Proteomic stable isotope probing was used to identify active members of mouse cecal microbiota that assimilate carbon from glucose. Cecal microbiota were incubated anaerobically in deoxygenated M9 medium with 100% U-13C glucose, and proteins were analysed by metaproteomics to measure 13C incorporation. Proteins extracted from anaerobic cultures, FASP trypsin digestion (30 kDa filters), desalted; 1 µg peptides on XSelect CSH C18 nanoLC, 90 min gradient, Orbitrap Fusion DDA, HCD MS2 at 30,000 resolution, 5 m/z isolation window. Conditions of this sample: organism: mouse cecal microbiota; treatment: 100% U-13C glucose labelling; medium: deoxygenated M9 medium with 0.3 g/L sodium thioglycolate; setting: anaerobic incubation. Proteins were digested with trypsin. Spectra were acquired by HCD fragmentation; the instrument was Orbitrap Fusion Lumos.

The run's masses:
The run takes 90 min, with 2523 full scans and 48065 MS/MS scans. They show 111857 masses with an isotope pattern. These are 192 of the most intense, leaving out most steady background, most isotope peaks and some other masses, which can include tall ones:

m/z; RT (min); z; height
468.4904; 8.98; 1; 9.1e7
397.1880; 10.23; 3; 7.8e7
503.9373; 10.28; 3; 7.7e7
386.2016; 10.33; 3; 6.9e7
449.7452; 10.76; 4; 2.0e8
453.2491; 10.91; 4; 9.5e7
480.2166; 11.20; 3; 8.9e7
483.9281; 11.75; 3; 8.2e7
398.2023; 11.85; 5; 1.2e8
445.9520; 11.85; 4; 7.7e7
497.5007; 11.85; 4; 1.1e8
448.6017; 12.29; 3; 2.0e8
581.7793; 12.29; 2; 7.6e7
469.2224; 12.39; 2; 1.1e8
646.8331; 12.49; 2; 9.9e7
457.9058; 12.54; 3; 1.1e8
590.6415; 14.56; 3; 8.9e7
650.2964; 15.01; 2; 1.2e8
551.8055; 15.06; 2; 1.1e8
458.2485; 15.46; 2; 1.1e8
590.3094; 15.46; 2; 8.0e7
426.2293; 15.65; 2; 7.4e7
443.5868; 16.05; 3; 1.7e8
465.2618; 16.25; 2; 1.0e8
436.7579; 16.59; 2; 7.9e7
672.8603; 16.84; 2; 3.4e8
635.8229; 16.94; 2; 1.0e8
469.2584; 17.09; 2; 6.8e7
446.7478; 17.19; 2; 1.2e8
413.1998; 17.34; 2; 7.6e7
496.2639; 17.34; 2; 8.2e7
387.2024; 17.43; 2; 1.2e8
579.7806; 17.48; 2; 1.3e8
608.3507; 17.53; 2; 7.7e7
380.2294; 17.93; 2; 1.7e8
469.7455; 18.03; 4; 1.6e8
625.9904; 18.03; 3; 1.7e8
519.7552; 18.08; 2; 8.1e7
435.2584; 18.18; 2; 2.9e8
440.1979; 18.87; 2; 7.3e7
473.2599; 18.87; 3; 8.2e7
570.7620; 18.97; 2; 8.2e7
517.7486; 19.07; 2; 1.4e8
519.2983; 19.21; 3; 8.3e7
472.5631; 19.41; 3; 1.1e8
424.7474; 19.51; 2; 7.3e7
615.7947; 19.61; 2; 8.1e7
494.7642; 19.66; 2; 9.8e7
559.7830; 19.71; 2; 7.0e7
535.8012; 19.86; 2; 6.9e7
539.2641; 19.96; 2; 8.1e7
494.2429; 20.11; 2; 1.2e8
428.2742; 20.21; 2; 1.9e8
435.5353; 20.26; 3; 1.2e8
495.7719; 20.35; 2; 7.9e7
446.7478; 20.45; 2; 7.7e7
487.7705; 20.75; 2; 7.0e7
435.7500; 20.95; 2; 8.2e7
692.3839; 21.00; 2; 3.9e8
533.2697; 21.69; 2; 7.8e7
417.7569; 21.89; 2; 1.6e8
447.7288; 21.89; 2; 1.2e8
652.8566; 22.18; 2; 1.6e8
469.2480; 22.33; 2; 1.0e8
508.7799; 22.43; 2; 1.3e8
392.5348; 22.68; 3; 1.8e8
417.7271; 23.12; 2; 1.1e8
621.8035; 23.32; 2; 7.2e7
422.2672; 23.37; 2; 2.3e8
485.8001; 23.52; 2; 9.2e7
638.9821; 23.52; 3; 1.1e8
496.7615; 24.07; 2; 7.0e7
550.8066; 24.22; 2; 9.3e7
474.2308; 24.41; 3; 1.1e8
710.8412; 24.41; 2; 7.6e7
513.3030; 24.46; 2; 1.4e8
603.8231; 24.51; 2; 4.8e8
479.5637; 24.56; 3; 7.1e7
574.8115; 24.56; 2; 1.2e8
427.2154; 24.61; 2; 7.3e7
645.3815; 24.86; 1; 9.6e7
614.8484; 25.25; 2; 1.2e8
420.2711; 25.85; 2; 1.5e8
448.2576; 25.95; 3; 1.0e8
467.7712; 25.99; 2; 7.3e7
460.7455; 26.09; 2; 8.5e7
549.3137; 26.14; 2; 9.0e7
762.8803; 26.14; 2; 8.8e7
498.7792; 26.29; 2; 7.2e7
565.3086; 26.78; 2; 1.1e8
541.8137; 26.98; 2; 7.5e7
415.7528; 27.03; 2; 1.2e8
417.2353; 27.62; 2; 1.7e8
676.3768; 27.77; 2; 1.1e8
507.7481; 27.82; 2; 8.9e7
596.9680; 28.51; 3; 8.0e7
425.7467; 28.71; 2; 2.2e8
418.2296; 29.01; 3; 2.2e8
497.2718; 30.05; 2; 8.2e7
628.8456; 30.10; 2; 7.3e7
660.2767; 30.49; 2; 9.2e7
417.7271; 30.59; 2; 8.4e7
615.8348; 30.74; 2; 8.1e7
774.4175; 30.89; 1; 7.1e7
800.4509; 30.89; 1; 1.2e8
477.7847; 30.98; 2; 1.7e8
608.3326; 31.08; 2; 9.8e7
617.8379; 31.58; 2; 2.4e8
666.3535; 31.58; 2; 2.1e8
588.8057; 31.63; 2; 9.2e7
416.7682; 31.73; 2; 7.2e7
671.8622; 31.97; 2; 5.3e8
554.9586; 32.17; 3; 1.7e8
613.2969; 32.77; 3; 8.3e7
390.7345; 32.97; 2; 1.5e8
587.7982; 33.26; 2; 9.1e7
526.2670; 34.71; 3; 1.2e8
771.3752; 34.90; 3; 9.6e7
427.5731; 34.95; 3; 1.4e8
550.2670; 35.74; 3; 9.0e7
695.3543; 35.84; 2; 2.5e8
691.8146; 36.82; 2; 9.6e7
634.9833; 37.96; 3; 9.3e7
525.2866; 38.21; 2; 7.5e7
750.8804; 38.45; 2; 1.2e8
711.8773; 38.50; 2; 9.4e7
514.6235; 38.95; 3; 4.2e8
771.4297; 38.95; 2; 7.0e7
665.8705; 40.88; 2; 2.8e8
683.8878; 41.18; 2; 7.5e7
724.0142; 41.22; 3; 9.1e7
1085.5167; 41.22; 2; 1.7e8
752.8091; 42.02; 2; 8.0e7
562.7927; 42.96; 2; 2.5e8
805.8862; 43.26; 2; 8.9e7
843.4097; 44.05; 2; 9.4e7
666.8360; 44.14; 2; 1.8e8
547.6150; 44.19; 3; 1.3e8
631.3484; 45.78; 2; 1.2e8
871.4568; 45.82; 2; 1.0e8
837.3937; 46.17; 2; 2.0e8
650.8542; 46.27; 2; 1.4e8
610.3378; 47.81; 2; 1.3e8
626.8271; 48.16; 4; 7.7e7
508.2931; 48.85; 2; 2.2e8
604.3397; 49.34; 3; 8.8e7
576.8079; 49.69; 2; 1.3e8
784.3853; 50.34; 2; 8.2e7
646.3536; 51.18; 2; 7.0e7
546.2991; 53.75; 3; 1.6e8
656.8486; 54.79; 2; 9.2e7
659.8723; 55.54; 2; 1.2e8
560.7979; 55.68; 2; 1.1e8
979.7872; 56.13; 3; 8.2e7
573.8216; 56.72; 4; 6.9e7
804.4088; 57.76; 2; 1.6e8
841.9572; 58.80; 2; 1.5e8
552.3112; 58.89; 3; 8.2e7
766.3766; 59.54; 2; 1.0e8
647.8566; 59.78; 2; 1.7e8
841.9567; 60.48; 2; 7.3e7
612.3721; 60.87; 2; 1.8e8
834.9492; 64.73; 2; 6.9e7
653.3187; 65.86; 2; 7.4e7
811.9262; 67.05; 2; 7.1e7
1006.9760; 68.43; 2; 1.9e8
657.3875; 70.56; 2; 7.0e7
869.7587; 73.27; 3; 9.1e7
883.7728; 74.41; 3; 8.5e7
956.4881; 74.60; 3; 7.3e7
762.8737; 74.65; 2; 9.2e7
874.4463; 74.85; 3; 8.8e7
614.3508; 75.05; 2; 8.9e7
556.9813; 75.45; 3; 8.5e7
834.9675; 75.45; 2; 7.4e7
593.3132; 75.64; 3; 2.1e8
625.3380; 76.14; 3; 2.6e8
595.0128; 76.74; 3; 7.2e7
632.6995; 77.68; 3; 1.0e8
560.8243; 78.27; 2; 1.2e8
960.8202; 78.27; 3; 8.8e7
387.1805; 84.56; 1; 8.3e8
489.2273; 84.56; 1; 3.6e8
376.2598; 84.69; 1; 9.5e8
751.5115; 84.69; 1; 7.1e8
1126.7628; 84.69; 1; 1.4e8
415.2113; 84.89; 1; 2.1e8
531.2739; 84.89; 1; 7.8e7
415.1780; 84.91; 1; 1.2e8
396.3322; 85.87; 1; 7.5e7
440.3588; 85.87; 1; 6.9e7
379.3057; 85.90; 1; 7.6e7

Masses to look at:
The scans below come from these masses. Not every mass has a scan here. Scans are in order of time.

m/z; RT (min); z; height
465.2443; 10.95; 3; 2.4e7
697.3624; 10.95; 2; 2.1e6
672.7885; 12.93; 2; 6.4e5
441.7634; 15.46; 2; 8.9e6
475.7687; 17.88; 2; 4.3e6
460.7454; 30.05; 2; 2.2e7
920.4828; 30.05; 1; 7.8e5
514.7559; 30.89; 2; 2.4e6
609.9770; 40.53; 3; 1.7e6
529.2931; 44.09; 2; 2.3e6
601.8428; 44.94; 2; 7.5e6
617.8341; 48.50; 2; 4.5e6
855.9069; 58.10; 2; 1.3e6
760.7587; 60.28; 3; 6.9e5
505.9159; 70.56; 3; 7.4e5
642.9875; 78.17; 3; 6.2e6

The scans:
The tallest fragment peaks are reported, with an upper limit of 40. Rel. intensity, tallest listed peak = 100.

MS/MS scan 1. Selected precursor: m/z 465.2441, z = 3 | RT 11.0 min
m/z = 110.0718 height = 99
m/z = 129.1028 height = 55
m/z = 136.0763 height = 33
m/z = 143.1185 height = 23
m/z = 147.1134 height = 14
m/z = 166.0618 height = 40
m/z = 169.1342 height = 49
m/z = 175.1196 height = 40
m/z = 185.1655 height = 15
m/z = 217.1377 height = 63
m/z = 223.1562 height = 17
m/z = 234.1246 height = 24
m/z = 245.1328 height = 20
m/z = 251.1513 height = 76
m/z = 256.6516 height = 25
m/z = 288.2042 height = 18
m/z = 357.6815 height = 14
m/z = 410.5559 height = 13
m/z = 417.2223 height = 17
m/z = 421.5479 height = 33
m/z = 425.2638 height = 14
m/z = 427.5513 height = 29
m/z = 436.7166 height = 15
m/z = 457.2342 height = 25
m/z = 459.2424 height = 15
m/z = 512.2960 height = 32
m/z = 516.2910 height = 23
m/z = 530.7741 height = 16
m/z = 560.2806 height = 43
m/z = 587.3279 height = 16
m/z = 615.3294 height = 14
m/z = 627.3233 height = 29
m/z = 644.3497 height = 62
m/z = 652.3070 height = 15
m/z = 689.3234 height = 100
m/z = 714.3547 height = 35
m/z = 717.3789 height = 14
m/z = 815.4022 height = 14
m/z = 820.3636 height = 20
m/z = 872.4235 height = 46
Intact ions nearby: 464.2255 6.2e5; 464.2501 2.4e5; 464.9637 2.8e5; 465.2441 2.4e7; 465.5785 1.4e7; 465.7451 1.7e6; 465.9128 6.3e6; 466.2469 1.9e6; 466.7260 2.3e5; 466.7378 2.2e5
Peaks accounted for:
110.0718 imm H
175.1196 y1
223.1562 a2
251.1513 b2
256.6516 y4^2
288.2042 y2
357.6815 y6^2
425.2638 y3
427.5513 y12^3
436.7166 y8^2
459.2424 prec-H2O^3
512.2960 y4
627.3233 y5
714.3547 y6
815.4022 y7
872.4235 y8
Candidates, best first: {"IHTGIGTSDSHIR": "very strong"}

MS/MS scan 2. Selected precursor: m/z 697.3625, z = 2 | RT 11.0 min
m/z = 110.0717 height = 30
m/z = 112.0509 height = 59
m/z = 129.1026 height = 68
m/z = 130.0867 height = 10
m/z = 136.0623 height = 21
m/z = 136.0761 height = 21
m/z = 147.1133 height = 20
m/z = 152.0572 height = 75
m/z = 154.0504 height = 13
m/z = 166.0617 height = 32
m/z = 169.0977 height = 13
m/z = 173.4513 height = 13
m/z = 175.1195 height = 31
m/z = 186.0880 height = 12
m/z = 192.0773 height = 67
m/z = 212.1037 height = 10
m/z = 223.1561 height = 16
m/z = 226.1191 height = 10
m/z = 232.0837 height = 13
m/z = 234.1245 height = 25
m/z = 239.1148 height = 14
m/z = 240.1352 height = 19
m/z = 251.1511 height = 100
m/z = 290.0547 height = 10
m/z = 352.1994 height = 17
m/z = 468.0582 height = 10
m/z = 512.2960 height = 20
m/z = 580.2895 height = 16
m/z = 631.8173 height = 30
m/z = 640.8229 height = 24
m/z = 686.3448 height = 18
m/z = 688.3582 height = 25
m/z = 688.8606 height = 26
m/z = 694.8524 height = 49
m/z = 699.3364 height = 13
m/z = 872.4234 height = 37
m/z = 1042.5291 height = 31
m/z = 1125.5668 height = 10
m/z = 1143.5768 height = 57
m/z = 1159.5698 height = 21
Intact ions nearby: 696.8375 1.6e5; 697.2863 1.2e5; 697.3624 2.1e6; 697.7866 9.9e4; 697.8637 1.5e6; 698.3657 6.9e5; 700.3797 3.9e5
Same neutral mass as scan 1, at another charge and at about the same time. Recurring here: scan 1's b2, y1, y4 and y8.
Peaks accounted for:
110.0717 imm H
175.1195 y1
223.1561 a2
239.1148 internal-HT
251.1511 b2
352.1994 b3
512.2960 y4
631.8173 y12-H2O^2
640.8229 y12^2
688.3582 prec-H2O^2
688.8606 prec-H2O^2 M+1
872.4234 y8
1042.5291 y10
1125.5668 y11-H2O
1143.5768 y11
Candidates, best first: {"IHTGIGTSDSHIR": "very strong"}

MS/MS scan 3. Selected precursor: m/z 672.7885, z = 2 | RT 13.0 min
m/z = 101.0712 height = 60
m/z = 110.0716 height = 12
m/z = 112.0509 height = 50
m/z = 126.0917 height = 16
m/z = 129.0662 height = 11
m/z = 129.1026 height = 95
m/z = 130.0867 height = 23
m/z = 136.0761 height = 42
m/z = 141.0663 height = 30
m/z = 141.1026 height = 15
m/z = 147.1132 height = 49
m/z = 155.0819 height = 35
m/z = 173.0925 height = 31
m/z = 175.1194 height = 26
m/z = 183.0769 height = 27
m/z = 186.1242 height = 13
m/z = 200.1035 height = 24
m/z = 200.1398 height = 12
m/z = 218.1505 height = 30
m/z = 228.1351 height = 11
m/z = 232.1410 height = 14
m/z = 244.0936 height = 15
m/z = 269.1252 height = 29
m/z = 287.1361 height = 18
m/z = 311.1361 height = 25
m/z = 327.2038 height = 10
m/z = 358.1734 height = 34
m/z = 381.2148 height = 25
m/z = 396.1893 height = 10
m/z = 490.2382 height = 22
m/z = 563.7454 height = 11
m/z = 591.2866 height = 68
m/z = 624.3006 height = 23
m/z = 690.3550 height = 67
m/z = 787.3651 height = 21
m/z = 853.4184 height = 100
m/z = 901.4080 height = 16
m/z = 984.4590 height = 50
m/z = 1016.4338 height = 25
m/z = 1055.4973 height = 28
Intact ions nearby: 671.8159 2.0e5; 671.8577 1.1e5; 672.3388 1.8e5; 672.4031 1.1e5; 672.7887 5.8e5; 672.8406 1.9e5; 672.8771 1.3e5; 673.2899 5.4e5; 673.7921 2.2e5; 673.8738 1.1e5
Peaks accounted for:
101.0712 a1
129.1026 y1-H2O
130.0867 y1-NH3
136.0761 imm Y
147.1132 y1
183.0769 b2-NH3
200.1035 b2
200.1398 y2-H2O
218.1505 y2
311.1361 b3-H2O
381.2148 y3
624.3006 y5
787.3651 y6
901.4080 y7
1016.4338 y8
Candidates, best first: {"QAEDNYNEYAK": "very strong"}

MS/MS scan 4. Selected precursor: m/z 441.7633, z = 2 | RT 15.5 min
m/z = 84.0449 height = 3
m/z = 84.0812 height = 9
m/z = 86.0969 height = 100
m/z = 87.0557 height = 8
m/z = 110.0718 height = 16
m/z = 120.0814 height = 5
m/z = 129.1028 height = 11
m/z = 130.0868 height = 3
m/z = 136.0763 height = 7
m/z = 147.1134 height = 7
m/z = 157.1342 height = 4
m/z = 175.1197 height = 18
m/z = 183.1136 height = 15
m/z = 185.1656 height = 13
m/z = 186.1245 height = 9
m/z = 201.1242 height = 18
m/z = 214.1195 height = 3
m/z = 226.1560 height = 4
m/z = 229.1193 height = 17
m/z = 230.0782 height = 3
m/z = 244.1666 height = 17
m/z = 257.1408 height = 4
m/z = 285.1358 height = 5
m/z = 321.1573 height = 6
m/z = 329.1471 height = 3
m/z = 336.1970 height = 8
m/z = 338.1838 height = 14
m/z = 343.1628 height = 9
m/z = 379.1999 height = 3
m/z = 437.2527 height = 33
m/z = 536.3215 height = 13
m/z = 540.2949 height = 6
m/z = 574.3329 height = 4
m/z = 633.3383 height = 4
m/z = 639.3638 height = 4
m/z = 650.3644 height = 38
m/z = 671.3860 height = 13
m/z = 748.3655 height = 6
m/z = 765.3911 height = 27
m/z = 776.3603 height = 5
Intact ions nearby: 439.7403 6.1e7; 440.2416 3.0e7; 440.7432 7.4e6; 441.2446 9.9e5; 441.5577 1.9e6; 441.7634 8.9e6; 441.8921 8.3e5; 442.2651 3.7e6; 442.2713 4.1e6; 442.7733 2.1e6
Peaks accounted for:
84.0812 imm K-NH3
86.0969 imm L/I
110.0718 imm H
120.0814 imm F
129.1028 y1-H2O
130.0868 y1-NH3
147.1134 y1
226.1560 y2-H2O
244.1666 y2
257.1408 a2
285.1358 b2
540.2949 b5
639.3638 b6
Candidates, best first: {"HFLAAVPK": "very strong"}

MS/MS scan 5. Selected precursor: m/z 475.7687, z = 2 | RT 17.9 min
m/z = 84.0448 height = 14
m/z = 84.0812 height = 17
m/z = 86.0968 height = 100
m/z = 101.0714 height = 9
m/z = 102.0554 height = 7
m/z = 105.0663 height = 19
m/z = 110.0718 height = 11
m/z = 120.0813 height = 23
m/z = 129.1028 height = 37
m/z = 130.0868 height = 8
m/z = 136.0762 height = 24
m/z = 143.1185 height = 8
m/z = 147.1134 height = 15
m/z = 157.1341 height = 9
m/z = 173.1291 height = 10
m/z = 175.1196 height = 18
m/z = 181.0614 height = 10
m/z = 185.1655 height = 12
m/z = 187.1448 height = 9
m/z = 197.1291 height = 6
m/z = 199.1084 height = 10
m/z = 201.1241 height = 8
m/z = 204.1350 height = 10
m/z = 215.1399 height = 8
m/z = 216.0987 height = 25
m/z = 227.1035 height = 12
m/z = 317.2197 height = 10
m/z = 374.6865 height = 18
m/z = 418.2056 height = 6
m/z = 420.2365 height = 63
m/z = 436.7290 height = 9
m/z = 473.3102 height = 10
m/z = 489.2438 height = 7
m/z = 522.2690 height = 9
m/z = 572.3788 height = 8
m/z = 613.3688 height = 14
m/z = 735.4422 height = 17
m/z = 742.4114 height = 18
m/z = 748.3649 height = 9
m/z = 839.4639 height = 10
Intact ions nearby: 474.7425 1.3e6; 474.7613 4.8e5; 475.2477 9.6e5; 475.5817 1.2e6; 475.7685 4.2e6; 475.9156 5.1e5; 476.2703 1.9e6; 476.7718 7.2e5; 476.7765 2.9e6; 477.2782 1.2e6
Peaks accounted for:
84.0448 imm Q-NH3
84.0812 imm K-NH3
86.0968 imm L/I
101.0714 imm Q
129.1028 y1-H2O
130.0868 y1-NH3
136.0762 imm Y
147.1134 y1
204.1350 y2
216.0987 b2
317.2197 y3
473.3102 y5
572.3788 y6
735.4422 y7
Candidates, best first: {"SQYVGVIGK": "very strong"}

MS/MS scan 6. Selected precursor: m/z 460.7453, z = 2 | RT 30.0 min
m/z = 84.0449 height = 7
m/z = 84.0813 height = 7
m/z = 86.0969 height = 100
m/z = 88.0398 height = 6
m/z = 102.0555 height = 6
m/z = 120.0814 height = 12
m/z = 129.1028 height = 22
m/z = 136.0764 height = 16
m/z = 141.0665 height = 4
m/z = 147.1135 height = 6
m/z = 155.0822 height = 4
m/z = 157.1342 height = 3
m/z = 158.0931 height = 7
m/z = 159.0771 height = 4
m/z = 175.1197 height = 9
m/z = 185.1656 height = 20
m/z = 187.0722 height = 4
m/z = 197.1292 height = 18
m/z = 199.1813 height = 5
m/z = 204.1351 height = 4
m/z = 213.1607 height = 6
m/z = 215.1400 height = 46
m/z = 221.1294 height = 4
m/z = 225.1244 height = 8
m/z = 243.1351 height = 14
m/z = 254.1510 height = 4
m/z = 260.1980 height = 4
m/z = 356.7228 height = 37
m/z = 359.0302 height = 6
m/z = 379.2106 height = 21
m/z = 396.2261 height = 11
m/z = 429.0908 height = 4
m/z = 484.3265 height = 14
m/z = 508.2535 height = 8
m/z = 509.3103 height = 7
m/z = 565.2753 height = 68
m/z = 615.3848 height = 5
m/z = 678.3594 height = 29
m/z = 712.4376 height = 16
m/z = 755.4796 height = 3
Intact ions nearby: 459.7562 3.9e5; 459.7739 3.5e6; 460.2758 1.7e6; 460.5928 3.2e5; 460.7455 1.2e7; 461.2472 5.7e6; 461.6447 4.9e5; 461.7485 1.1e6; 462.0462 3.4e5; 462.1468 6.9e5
Peaks accounted for:
84.0449 imm E-H2O
86.0969 imm L/I
102.0555 a1
120.0814 imm F
158.0931 y1-NH3
159.0771 internal-GE-CO
175.1197 y1
187.0722 internal-GE
215.1400 a2
225.1244 b2-H2O
243.1351 b2
379.2106 y3
396.2261 y7^2
508.2535 y4
565.2753 y5
678.3594 y6
Candidates, best first: {"ELIGEGFR": "strong"}

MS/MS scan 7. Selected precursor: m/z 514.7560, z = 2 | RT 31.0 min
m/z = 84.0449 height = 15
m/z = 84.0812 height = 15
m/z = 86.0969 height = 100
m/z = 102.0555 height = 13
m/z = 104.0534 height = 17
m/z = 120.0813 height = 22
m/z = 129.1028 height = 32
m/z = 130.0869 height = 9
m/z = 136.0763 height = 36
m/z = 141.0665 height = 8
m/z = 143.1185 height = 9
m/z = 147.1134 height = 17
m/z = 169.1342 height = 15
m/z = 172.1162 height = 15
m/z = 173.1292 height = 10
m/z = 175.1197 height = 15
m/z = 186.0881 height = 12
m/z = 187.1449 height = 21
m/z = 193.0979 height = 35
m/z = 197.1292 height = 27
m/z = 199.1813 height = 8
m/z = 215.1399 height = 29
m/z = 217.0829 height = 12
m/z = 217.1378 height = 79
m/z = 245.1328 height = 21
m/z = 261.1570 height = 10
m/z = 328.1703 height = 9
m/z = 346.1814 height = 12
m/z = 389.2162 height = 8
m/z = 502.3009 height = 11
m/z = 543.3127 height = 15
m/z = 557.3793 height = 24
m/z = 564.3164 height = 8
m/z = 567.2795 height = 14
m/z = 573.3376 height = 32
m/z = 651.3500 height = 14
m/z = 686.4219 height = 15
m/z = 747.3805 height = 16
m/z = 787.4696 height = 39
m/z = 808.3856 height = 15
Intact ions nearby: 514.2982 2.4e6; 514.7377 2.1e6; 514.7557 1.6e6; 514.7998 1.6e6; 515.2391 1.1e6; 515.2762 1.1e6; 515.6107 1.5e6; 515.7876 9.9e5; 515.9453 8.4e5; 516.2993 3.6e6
Peaks accounted for:
84.0812 imm K-NH3
86.0969 imm L/I
120.0813 imm F
129.1028 y1-H2O
130.0869 y1-NH3
136.0763 imm Y
147.1134 y1
186.0881 b2
567.2795 y5
Candidates, best first: {"ANYIADFSK": "strong"}

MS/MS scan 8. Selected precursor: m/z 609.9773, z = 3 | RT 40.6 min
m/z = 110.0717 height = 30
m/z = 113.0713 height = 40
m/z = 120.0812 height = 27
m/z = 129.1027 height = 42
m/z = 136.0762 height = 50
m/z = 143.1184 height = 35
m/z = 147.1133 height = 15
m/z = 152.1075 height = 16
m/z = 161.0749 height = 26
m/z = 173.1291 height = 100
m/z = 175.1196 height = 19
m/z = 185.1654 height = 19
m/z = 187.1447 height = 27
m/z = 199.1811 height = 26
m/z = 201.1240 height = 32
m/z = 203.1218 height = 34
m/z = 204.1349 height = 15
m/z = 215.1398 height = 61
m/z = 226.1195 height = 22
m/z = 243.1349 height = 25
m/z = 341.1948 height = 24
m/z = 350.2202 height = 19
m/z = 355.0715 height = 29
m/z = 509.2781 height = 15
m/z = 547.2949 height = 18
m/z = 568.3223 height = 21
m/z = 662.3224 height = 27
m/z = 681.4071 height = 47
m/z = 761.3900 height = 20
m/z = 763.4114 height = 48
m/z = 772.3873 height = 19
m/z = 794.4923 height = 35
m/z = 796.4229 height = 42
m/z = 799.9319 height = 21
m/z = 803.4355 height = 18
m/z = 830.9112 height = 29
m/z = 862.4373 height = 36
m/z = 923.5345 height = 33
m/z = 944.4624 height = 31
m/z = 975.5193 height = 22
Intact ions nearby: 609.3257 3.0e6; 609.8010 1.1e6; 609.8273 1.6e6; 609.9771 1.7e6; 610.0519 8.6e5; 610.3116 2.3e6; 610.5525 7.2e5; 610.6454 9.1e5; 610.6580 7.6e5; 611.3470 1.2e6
Peaks accounted for:
110.0717 imm H
129.1027 y1-H2O
136.0762 imm Y
147.1133 y1
161.0749 a2
204.1349 y2
341.1948 y3
509.2781 y14^3
681.4071 y6
763.4114 y14^2
Candidates, best first: {"GMNPQYSLANAVQLHGK": "strong"}
Another precursor seems to contribute: EIITVDMPTAK, charge 2, m/z 609.33; its peaks: b2 243.1349, y5 547.2949, y6 662.3224, y7 761.3900, y8 862.4373, y9 975.5193

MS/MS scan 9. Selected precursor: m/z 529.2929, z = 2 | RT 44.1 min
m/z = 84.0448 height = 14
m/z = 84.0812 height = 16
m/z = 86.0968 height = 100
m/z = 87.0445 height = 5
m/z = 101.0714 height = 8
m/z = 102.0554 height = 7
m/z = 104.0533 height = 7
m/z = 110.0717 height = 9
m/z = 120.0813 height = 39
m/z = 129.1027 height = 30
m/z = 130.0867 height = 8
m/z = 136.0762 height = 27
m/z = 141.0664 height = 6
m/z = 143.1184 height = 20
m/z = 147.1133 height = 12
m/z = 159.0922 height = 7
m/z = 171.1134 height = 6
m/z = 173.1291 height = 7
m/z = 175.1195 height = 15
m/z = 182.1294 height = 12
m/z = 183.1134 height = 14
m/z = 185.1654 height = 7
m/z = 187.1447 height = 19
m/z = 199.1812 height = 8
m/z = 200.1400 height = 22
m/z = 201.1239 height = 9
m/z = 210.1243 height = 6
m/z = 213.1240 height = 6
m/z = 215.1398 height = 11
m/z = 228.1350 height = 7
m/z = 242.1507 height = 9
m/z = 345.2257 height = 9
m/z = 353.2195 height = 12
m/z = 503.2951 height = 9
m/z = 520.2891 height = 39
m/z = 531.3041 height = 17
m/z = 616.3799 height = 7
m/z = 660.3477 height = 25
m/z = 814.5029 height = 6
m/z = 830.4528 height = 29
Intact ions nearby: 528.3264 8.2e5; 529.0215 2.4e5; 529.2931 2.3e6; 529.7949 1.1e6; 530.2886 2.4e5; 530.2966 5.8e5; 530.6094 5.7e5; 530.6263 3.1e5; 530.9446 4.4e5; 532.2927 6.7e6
Peaks accounted for:
84.0448 imm E-H2O
86.0968 imm L/I
101.0714 a1
102.0554 imm E
143.1184 internal-GI-CO
159.0922 imm W
171.1134 internal-GI
175.1195 y1
200.1400 a2
210.1243 b2-H2O
228.1350 b2
345.2257 y3
520.2891 prec-H2O^2
531.3041 y4
660.3477 y5
830.4528 y7
Candidates, best first: {"QVGIEWGIR": "very strong"}

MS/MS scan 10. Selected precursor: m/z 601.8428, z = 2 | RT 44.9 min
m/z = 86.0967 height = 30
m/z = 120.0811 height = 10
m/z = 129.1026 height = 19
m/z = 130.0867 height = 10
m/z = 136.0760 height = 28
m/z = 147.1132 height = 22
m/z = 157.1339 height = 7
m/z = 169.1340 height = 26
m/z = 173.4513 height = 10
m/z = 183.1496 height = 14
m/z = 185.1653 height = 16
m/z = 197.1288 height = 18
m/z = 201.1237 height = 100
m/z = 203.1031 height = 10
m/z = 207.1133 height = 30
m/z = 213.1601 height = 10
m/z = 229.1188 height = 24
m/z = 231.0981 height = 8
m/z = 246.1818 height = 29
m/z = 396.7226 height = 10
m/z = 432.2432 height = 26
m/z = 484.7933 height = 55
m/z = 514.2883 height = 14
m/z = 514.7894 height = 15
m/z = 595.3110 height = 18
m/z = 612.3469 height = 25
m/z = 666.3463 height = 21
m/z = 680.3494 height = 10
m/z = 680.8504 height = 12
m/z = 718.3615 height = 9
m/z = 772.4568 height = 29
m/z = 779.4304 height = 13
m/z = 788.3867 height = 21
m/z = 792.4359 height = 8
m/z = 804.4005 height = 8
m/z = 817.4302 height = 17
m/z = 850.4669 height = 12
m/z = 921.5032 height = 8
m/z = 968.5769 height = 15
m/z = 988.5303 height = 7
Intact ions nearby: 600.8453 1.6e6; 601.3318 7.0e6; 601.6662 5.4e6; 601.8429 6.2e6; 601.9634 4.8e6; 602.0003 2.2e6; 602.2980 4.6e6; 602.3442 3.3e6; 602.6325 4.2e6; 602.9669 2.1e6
Peaks accounted for:
86.0967 imm L/I
129.1026 y1-H2O
130.0867 y1-NH3
136.0760 imm Y
147.1132 y1
169.1340 internal-PV-CO
197.1288 internal-PV
201.1237 y2-NH3
207.1133 a2
484.7933 y10^2
772.4568 y8
968.5769 y10
Candidates, best first: {"AYPVAEAVALAK": "strong"}
Another precursor seems to contribute: RIVNEPTAAALAYGLDK, charge 3, m/z 601.33; its peaks: y4 432.2432, y5 595.3110, b5 612.3469, y6 666.3463, y7 779.4304, y8 850.4669, y9 921.5032

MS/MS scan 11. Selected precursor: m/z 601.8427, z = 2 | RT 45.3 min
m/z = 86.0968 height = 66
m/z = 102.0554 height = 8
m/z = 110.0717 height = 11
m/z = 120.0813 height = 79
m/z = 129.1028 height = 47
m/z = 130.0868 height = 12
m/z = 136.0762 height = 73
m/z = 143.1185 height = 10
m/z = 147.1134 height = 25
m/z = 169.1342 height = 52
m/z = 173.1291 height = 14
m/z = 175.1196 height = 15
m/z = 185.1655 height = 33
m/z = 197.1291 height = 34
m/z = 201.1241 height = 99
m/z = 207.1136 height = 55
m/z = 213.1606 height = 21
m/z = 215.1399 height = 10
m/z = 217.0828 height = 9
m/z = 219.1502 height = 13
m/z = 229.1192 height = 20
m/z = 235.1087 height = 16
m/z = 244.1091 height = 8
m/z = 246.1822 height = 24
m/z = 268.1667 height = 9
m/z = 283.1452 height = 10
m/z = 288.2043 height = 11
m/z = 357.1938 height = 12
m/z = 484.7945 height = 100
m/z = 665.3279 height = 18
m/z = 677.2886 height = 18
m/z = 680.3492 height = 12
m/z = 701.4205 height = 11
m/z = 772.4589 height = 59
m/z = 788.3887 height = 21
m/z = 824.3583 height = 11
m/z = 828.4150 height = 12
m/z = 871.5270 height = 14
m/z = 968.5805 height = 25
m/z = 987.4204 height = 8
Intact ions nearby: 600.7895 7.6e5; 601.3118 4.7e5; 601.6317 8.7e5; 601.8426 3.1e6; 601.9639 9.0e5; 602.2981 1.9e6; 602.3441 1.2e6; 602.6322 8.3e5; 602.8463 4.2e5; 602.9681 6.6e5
The same precursor as scan 10 and at about the same time. Shared peaks include that scan's y1, y8, y10 and y10^2.
Peaks accounted for:
86.0968 imm L/I
102.0554 imm E
129.1028 y1-H2O
130.0868 y1-NH3
136.0762 imm Y
147.1134 y1
169.1342 internal-PV-CO
197.1291 internal-PV
201.1241 y2-NH3
207.1136 a2
235.1087 b2
268.1667 internal-PVA
484.7945 y10^2
701.4205 y7
772.4589 y8
871.5270 y9
968.5805 y10
Candidates, best first: {"AYPVAEAVALAK": "strong"}

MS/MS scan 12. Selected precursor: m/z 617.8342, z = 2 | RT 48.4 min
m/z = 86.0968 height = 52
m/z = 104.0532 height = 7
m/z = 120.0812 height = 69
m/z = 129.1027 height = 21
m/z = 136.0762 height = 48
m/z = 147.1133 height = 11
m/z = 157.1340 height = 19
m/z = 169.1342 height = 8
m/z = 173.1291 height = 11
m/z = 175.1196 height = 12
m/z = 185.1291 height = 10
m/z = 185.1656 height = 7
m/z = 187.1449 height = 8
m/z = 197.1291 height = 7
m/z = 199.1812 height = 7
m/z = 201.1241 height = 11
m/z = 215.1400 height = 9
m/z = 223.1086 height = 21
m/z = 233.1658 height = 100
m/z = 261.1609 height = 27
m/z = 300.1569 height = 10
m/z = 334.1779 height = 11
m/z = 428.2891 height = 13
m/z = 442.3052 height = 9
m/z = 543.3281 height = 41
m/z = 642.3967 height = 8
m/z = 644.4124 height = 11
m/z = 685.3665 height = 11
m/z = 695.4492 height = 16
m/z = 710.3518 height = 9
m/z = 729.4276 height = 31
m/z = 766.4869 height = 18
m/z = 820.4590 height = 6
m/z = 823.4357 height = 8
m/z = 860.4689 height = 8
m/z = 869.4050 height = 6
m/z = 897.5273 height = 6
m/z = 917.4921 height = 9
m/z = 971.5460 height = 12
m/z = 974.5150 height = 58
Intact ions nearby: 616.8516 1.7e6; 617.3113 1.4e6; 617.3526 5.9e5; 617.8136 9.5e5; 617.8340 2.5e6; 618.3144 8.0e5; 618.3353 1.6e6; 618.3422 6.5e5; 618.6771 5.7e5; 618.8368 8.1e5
Peaks accounted for:
86.0968 imm L/I
104.0532 imm M
120.0812 imm F
169.1342 internal-VP-CO
173.1291 internal-VT-CO
175.1196 y1
197.1291 internal-VP
201.1241 internal-VT
233.1658 a2
261.1609 b2
543.3281 y5
642.3967 y6
729.4276 y7
860.4689 y8
917.4921 y9
974.5150 y10
Candidates, best first: {"FLGGMSVPAVTR": "very strong"}

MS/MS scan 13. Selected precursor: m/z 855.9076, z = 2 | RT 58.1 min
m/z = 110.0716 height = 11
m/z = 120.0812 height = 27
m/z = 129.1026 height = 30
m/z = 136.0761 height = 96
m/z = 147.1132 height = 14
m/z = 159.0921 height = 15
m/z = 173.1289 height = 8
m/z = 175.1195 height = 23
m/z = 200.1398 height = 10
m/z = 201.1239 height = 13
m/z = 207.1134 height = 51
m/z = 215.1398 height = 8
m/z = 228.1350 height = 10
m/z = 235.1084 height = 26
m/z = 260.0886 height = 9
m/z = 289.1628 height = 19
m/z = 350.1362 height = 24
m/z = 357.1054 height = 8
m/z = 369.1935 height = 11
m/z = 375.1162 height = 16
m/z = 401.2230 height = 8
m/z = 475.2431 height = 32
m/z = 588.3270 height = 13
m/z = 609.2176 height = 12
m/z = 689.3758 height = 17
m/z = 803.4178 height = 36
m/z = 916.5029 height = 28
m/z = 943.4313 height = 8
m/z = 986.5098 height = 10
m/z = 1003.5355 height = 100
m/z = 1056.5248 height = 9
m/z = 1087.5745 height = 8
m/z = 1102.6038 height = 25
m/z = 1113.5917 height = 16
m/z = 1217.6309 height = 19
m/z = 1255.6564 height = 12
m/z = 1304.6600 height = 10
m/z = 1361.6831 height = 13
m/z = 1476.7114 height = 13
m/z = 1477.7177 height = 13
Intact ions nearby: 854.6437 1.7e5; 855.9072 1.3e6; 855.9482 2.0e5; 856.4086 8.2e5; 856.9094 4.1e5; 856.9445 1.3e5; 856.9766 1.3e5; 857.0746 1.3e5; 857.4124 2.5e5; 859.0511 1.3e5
Peaks accounted for:
136.0761 imm Y
159.0921 imm W
173.1289 internal-SL-CO
175.1195 y1
200.1398 internal-LN-CO
201.1239 internal-SL
207.1134 a2
215.1398 internal-TL
228.1350 internal-LN
235.1084 b2
260.0886 internal-DGS
289.1628 y2
350.1362 b3
375.1162 internal-DGSD
475.2431 y3
588.3270 y4
609.2176 b6
689.3758 y5
803.4178 y6
916.5029 y7
986.5098 y8-NH3
1003.5355 y8
1102.6038 y9
1217.6309 y10
1304.6600 y11
1361.6831 y12
1476.7114 y13
1477.7177 y13 M+1
Candidates, best first: {"YADGSDVSLNTLWNR": "very strong"}

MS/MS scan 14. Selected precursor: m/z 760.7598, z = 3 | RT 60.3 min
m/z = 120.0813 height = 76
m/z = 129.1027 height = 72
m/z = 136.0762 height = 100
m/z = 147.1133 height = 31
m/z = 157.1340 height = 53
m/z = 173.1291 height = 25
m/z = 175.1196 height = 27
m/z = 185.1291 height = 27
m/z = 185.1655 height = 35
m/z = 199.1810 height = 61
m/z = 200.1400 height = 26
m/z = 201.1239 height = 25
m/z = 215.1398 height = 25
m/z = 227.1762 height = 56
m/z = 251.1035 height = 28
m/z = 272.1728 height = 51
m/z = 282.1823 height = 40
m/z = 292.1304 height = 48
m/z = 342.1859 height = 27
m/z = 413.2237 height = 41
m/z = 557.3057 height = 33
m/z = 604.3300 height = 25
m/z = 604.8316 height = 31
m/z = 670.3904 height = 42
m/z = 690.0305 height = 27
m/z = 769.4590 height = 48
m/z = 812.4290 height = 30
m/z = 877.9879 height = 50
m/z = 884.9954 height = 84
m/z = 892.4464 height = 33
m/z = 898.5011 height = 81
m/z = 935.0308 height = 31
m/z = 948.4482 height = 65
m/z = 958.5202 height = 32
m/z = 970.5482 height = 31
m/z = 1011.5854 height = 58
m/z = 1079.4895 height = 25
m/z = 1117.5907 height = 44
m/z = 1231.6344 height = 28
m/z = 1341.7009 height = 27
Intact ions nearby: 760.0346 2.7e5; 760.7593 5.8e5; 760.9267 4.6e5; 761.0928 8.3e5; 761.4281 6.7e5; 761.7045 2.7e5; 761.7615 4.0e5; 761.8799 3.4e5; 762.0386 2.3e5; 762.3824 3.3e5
Peaks accounted for:
129.1027 y1-H2O
147.1133 y1
215.1398 y4-NH3^2
342.1859 b3
413.2237 b4
884.9954 y17^2
958.5202 b19-H2O^2
Candidates, best first: {"MPIAVPAGVTVEIAENNKVTVK": "weak"}

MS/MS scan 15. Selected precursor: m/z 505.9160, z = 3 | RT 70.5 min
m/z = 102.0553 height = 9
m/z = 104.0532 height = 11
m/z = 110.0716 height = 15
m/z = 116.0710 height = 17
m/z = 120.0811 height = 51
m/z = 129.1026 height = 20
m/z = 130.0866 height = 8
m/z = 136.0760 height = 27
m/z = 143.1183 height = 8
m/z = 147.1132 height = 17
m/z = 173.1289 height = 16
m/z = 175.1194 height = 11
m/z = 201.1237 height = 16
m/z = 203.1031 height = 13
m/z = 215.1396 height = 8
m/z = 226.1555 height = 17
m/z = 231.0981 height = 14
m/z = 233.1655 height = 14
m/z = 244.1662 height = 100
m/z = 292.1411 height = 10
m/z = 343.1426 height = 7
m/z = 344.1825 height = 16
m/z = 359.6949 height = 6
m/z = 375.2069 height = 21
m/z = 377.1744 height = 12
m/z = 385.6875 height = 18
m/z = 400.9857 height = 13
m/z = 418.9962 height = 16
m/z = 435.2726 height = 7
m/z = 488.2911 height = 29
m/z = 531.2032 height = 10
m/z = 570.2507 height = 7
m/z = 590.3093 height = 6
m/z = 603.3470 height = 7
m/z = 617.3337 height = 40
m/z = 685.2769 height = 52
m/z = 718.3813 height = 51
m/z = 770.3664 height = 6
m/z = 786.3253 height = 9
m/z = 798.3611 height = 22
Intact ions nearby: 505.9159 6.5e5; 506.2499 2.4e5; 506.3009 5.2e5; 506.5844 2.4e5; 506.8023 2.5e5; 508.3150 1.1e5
Peaks accounted for:
102.0553 imm E
104.0532 imm M
110.0716 imm H
120.0811 imm F
129.1026 y1-H2O
130.0866 y1-NH3
147.1132 y1
203.1031 internal-TE-CO
215.1396 internal-IT
226.1555 y2-H2O
231.0981 internal-TE
244.1662 y2
292.1411 b3
343.1426 b6^2
344.1825 internal-ITE
359.6949 y6^2
375.2069 y3
488.2911 y4
531.2032 internal-HMFD
570.2507 b5
617.3337 y5
685.2769 b6
718.3813 y6
770.3664 a7
798.3611 b7
Candidates, best first: {"GPHMFDITELMPK": "very strong"}

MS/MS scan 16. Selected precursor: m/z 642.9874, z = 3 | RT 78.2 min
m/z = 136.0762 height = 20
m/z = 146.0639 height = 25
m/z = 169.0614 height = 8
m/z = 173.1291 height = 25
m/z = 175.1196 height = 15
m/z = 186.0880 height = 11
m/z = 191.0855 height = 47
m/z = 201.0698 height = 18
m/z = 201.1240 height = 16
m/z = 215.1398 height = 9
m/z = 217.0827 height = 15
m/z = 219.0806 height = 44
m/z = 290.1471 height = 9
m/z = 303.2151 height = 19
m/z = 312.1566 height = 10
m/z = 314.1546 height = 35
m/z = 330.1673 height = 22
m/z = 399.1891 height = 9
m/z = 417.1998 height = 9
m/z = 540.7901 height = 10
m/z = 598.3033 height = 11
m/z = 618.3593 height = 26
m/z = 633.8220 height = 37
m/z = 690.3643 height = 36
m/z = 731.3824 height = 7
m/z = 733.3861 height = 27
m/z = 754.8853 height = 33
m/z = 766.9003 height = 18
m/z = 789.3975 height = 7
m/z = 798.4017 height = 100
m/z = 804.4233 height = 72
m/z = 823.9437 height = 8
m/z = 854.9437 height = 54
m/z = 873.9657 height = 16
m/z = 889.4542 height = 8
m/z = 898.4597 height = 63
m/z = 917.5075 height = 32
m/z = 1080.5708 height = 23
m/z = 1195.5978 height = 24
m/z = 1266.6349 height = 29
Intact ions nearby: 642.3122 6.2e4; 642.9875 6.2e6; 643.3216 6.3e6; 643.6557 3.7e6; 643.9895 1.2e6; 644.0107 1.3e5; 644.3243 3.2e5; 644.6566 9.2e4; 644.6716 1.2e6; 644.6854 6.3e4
Peaks accounted for:
136.0762 imm Y
173.1291 internal-SL-CO
175.1196 y1
191.0855 a2
201.0698 b2-H2O
201.1240 internal-SL
217.0827 internal-SE
219.0806 b2
303.2151 y2
312.1566 internal-LSE-H2O
314.1546 b3-H2O
330.1673 internal-LSE
417.1998 internal-SLSE
540.7901 y9^2
598.3033 y10^2
618.3593 y5
633.8220 y11^2
690.3643 y12^2
733.3861 y6
754.8853 y13^2
789.3975 y14-H2O^2
798.4017 y14^2
804.4233 y7
854.9437 y15^2
889.4542 y16-H2O^2
898.4597 y16^2
917.5075 y8
1080.5708 y9
1195.5978 y10
1266.6349 y11
Candidates, best first: {"MSLSEIADYIADSVEKR": "very strong"}

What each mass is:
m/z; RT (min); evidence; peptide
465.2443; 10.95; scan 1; IHTGIGTSDSHIR
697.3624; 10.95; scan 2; IHTGIGTSDSHIR
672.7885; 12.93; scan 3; QAEDNYNEYAK
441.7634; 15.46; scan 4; HFLAAVPK
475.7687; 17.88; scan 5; SQYVGVIGK
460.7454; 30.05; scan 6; ELIGEGFR
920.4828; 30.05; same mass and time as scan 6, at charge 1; ELIGEGFR
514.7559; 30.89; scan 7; ANYIADFSK
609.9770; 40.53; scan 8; GMNPQYSLANAVQLHGK
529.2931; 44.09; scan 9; QVGIEWGIR
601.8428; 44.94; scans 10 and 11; AYPVAEAVALAK
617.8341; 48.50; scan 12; FLGGMSVPAVTR
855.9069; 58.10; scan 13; YADGSDVSLNTLWNR
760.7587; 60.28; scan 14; MPIAVPAGVTVEIAENNKVTVK (uncertain)
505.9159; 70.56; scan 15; GPHMFDITELMPK
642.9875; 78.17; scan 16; MSLSEIADYIADSVEKR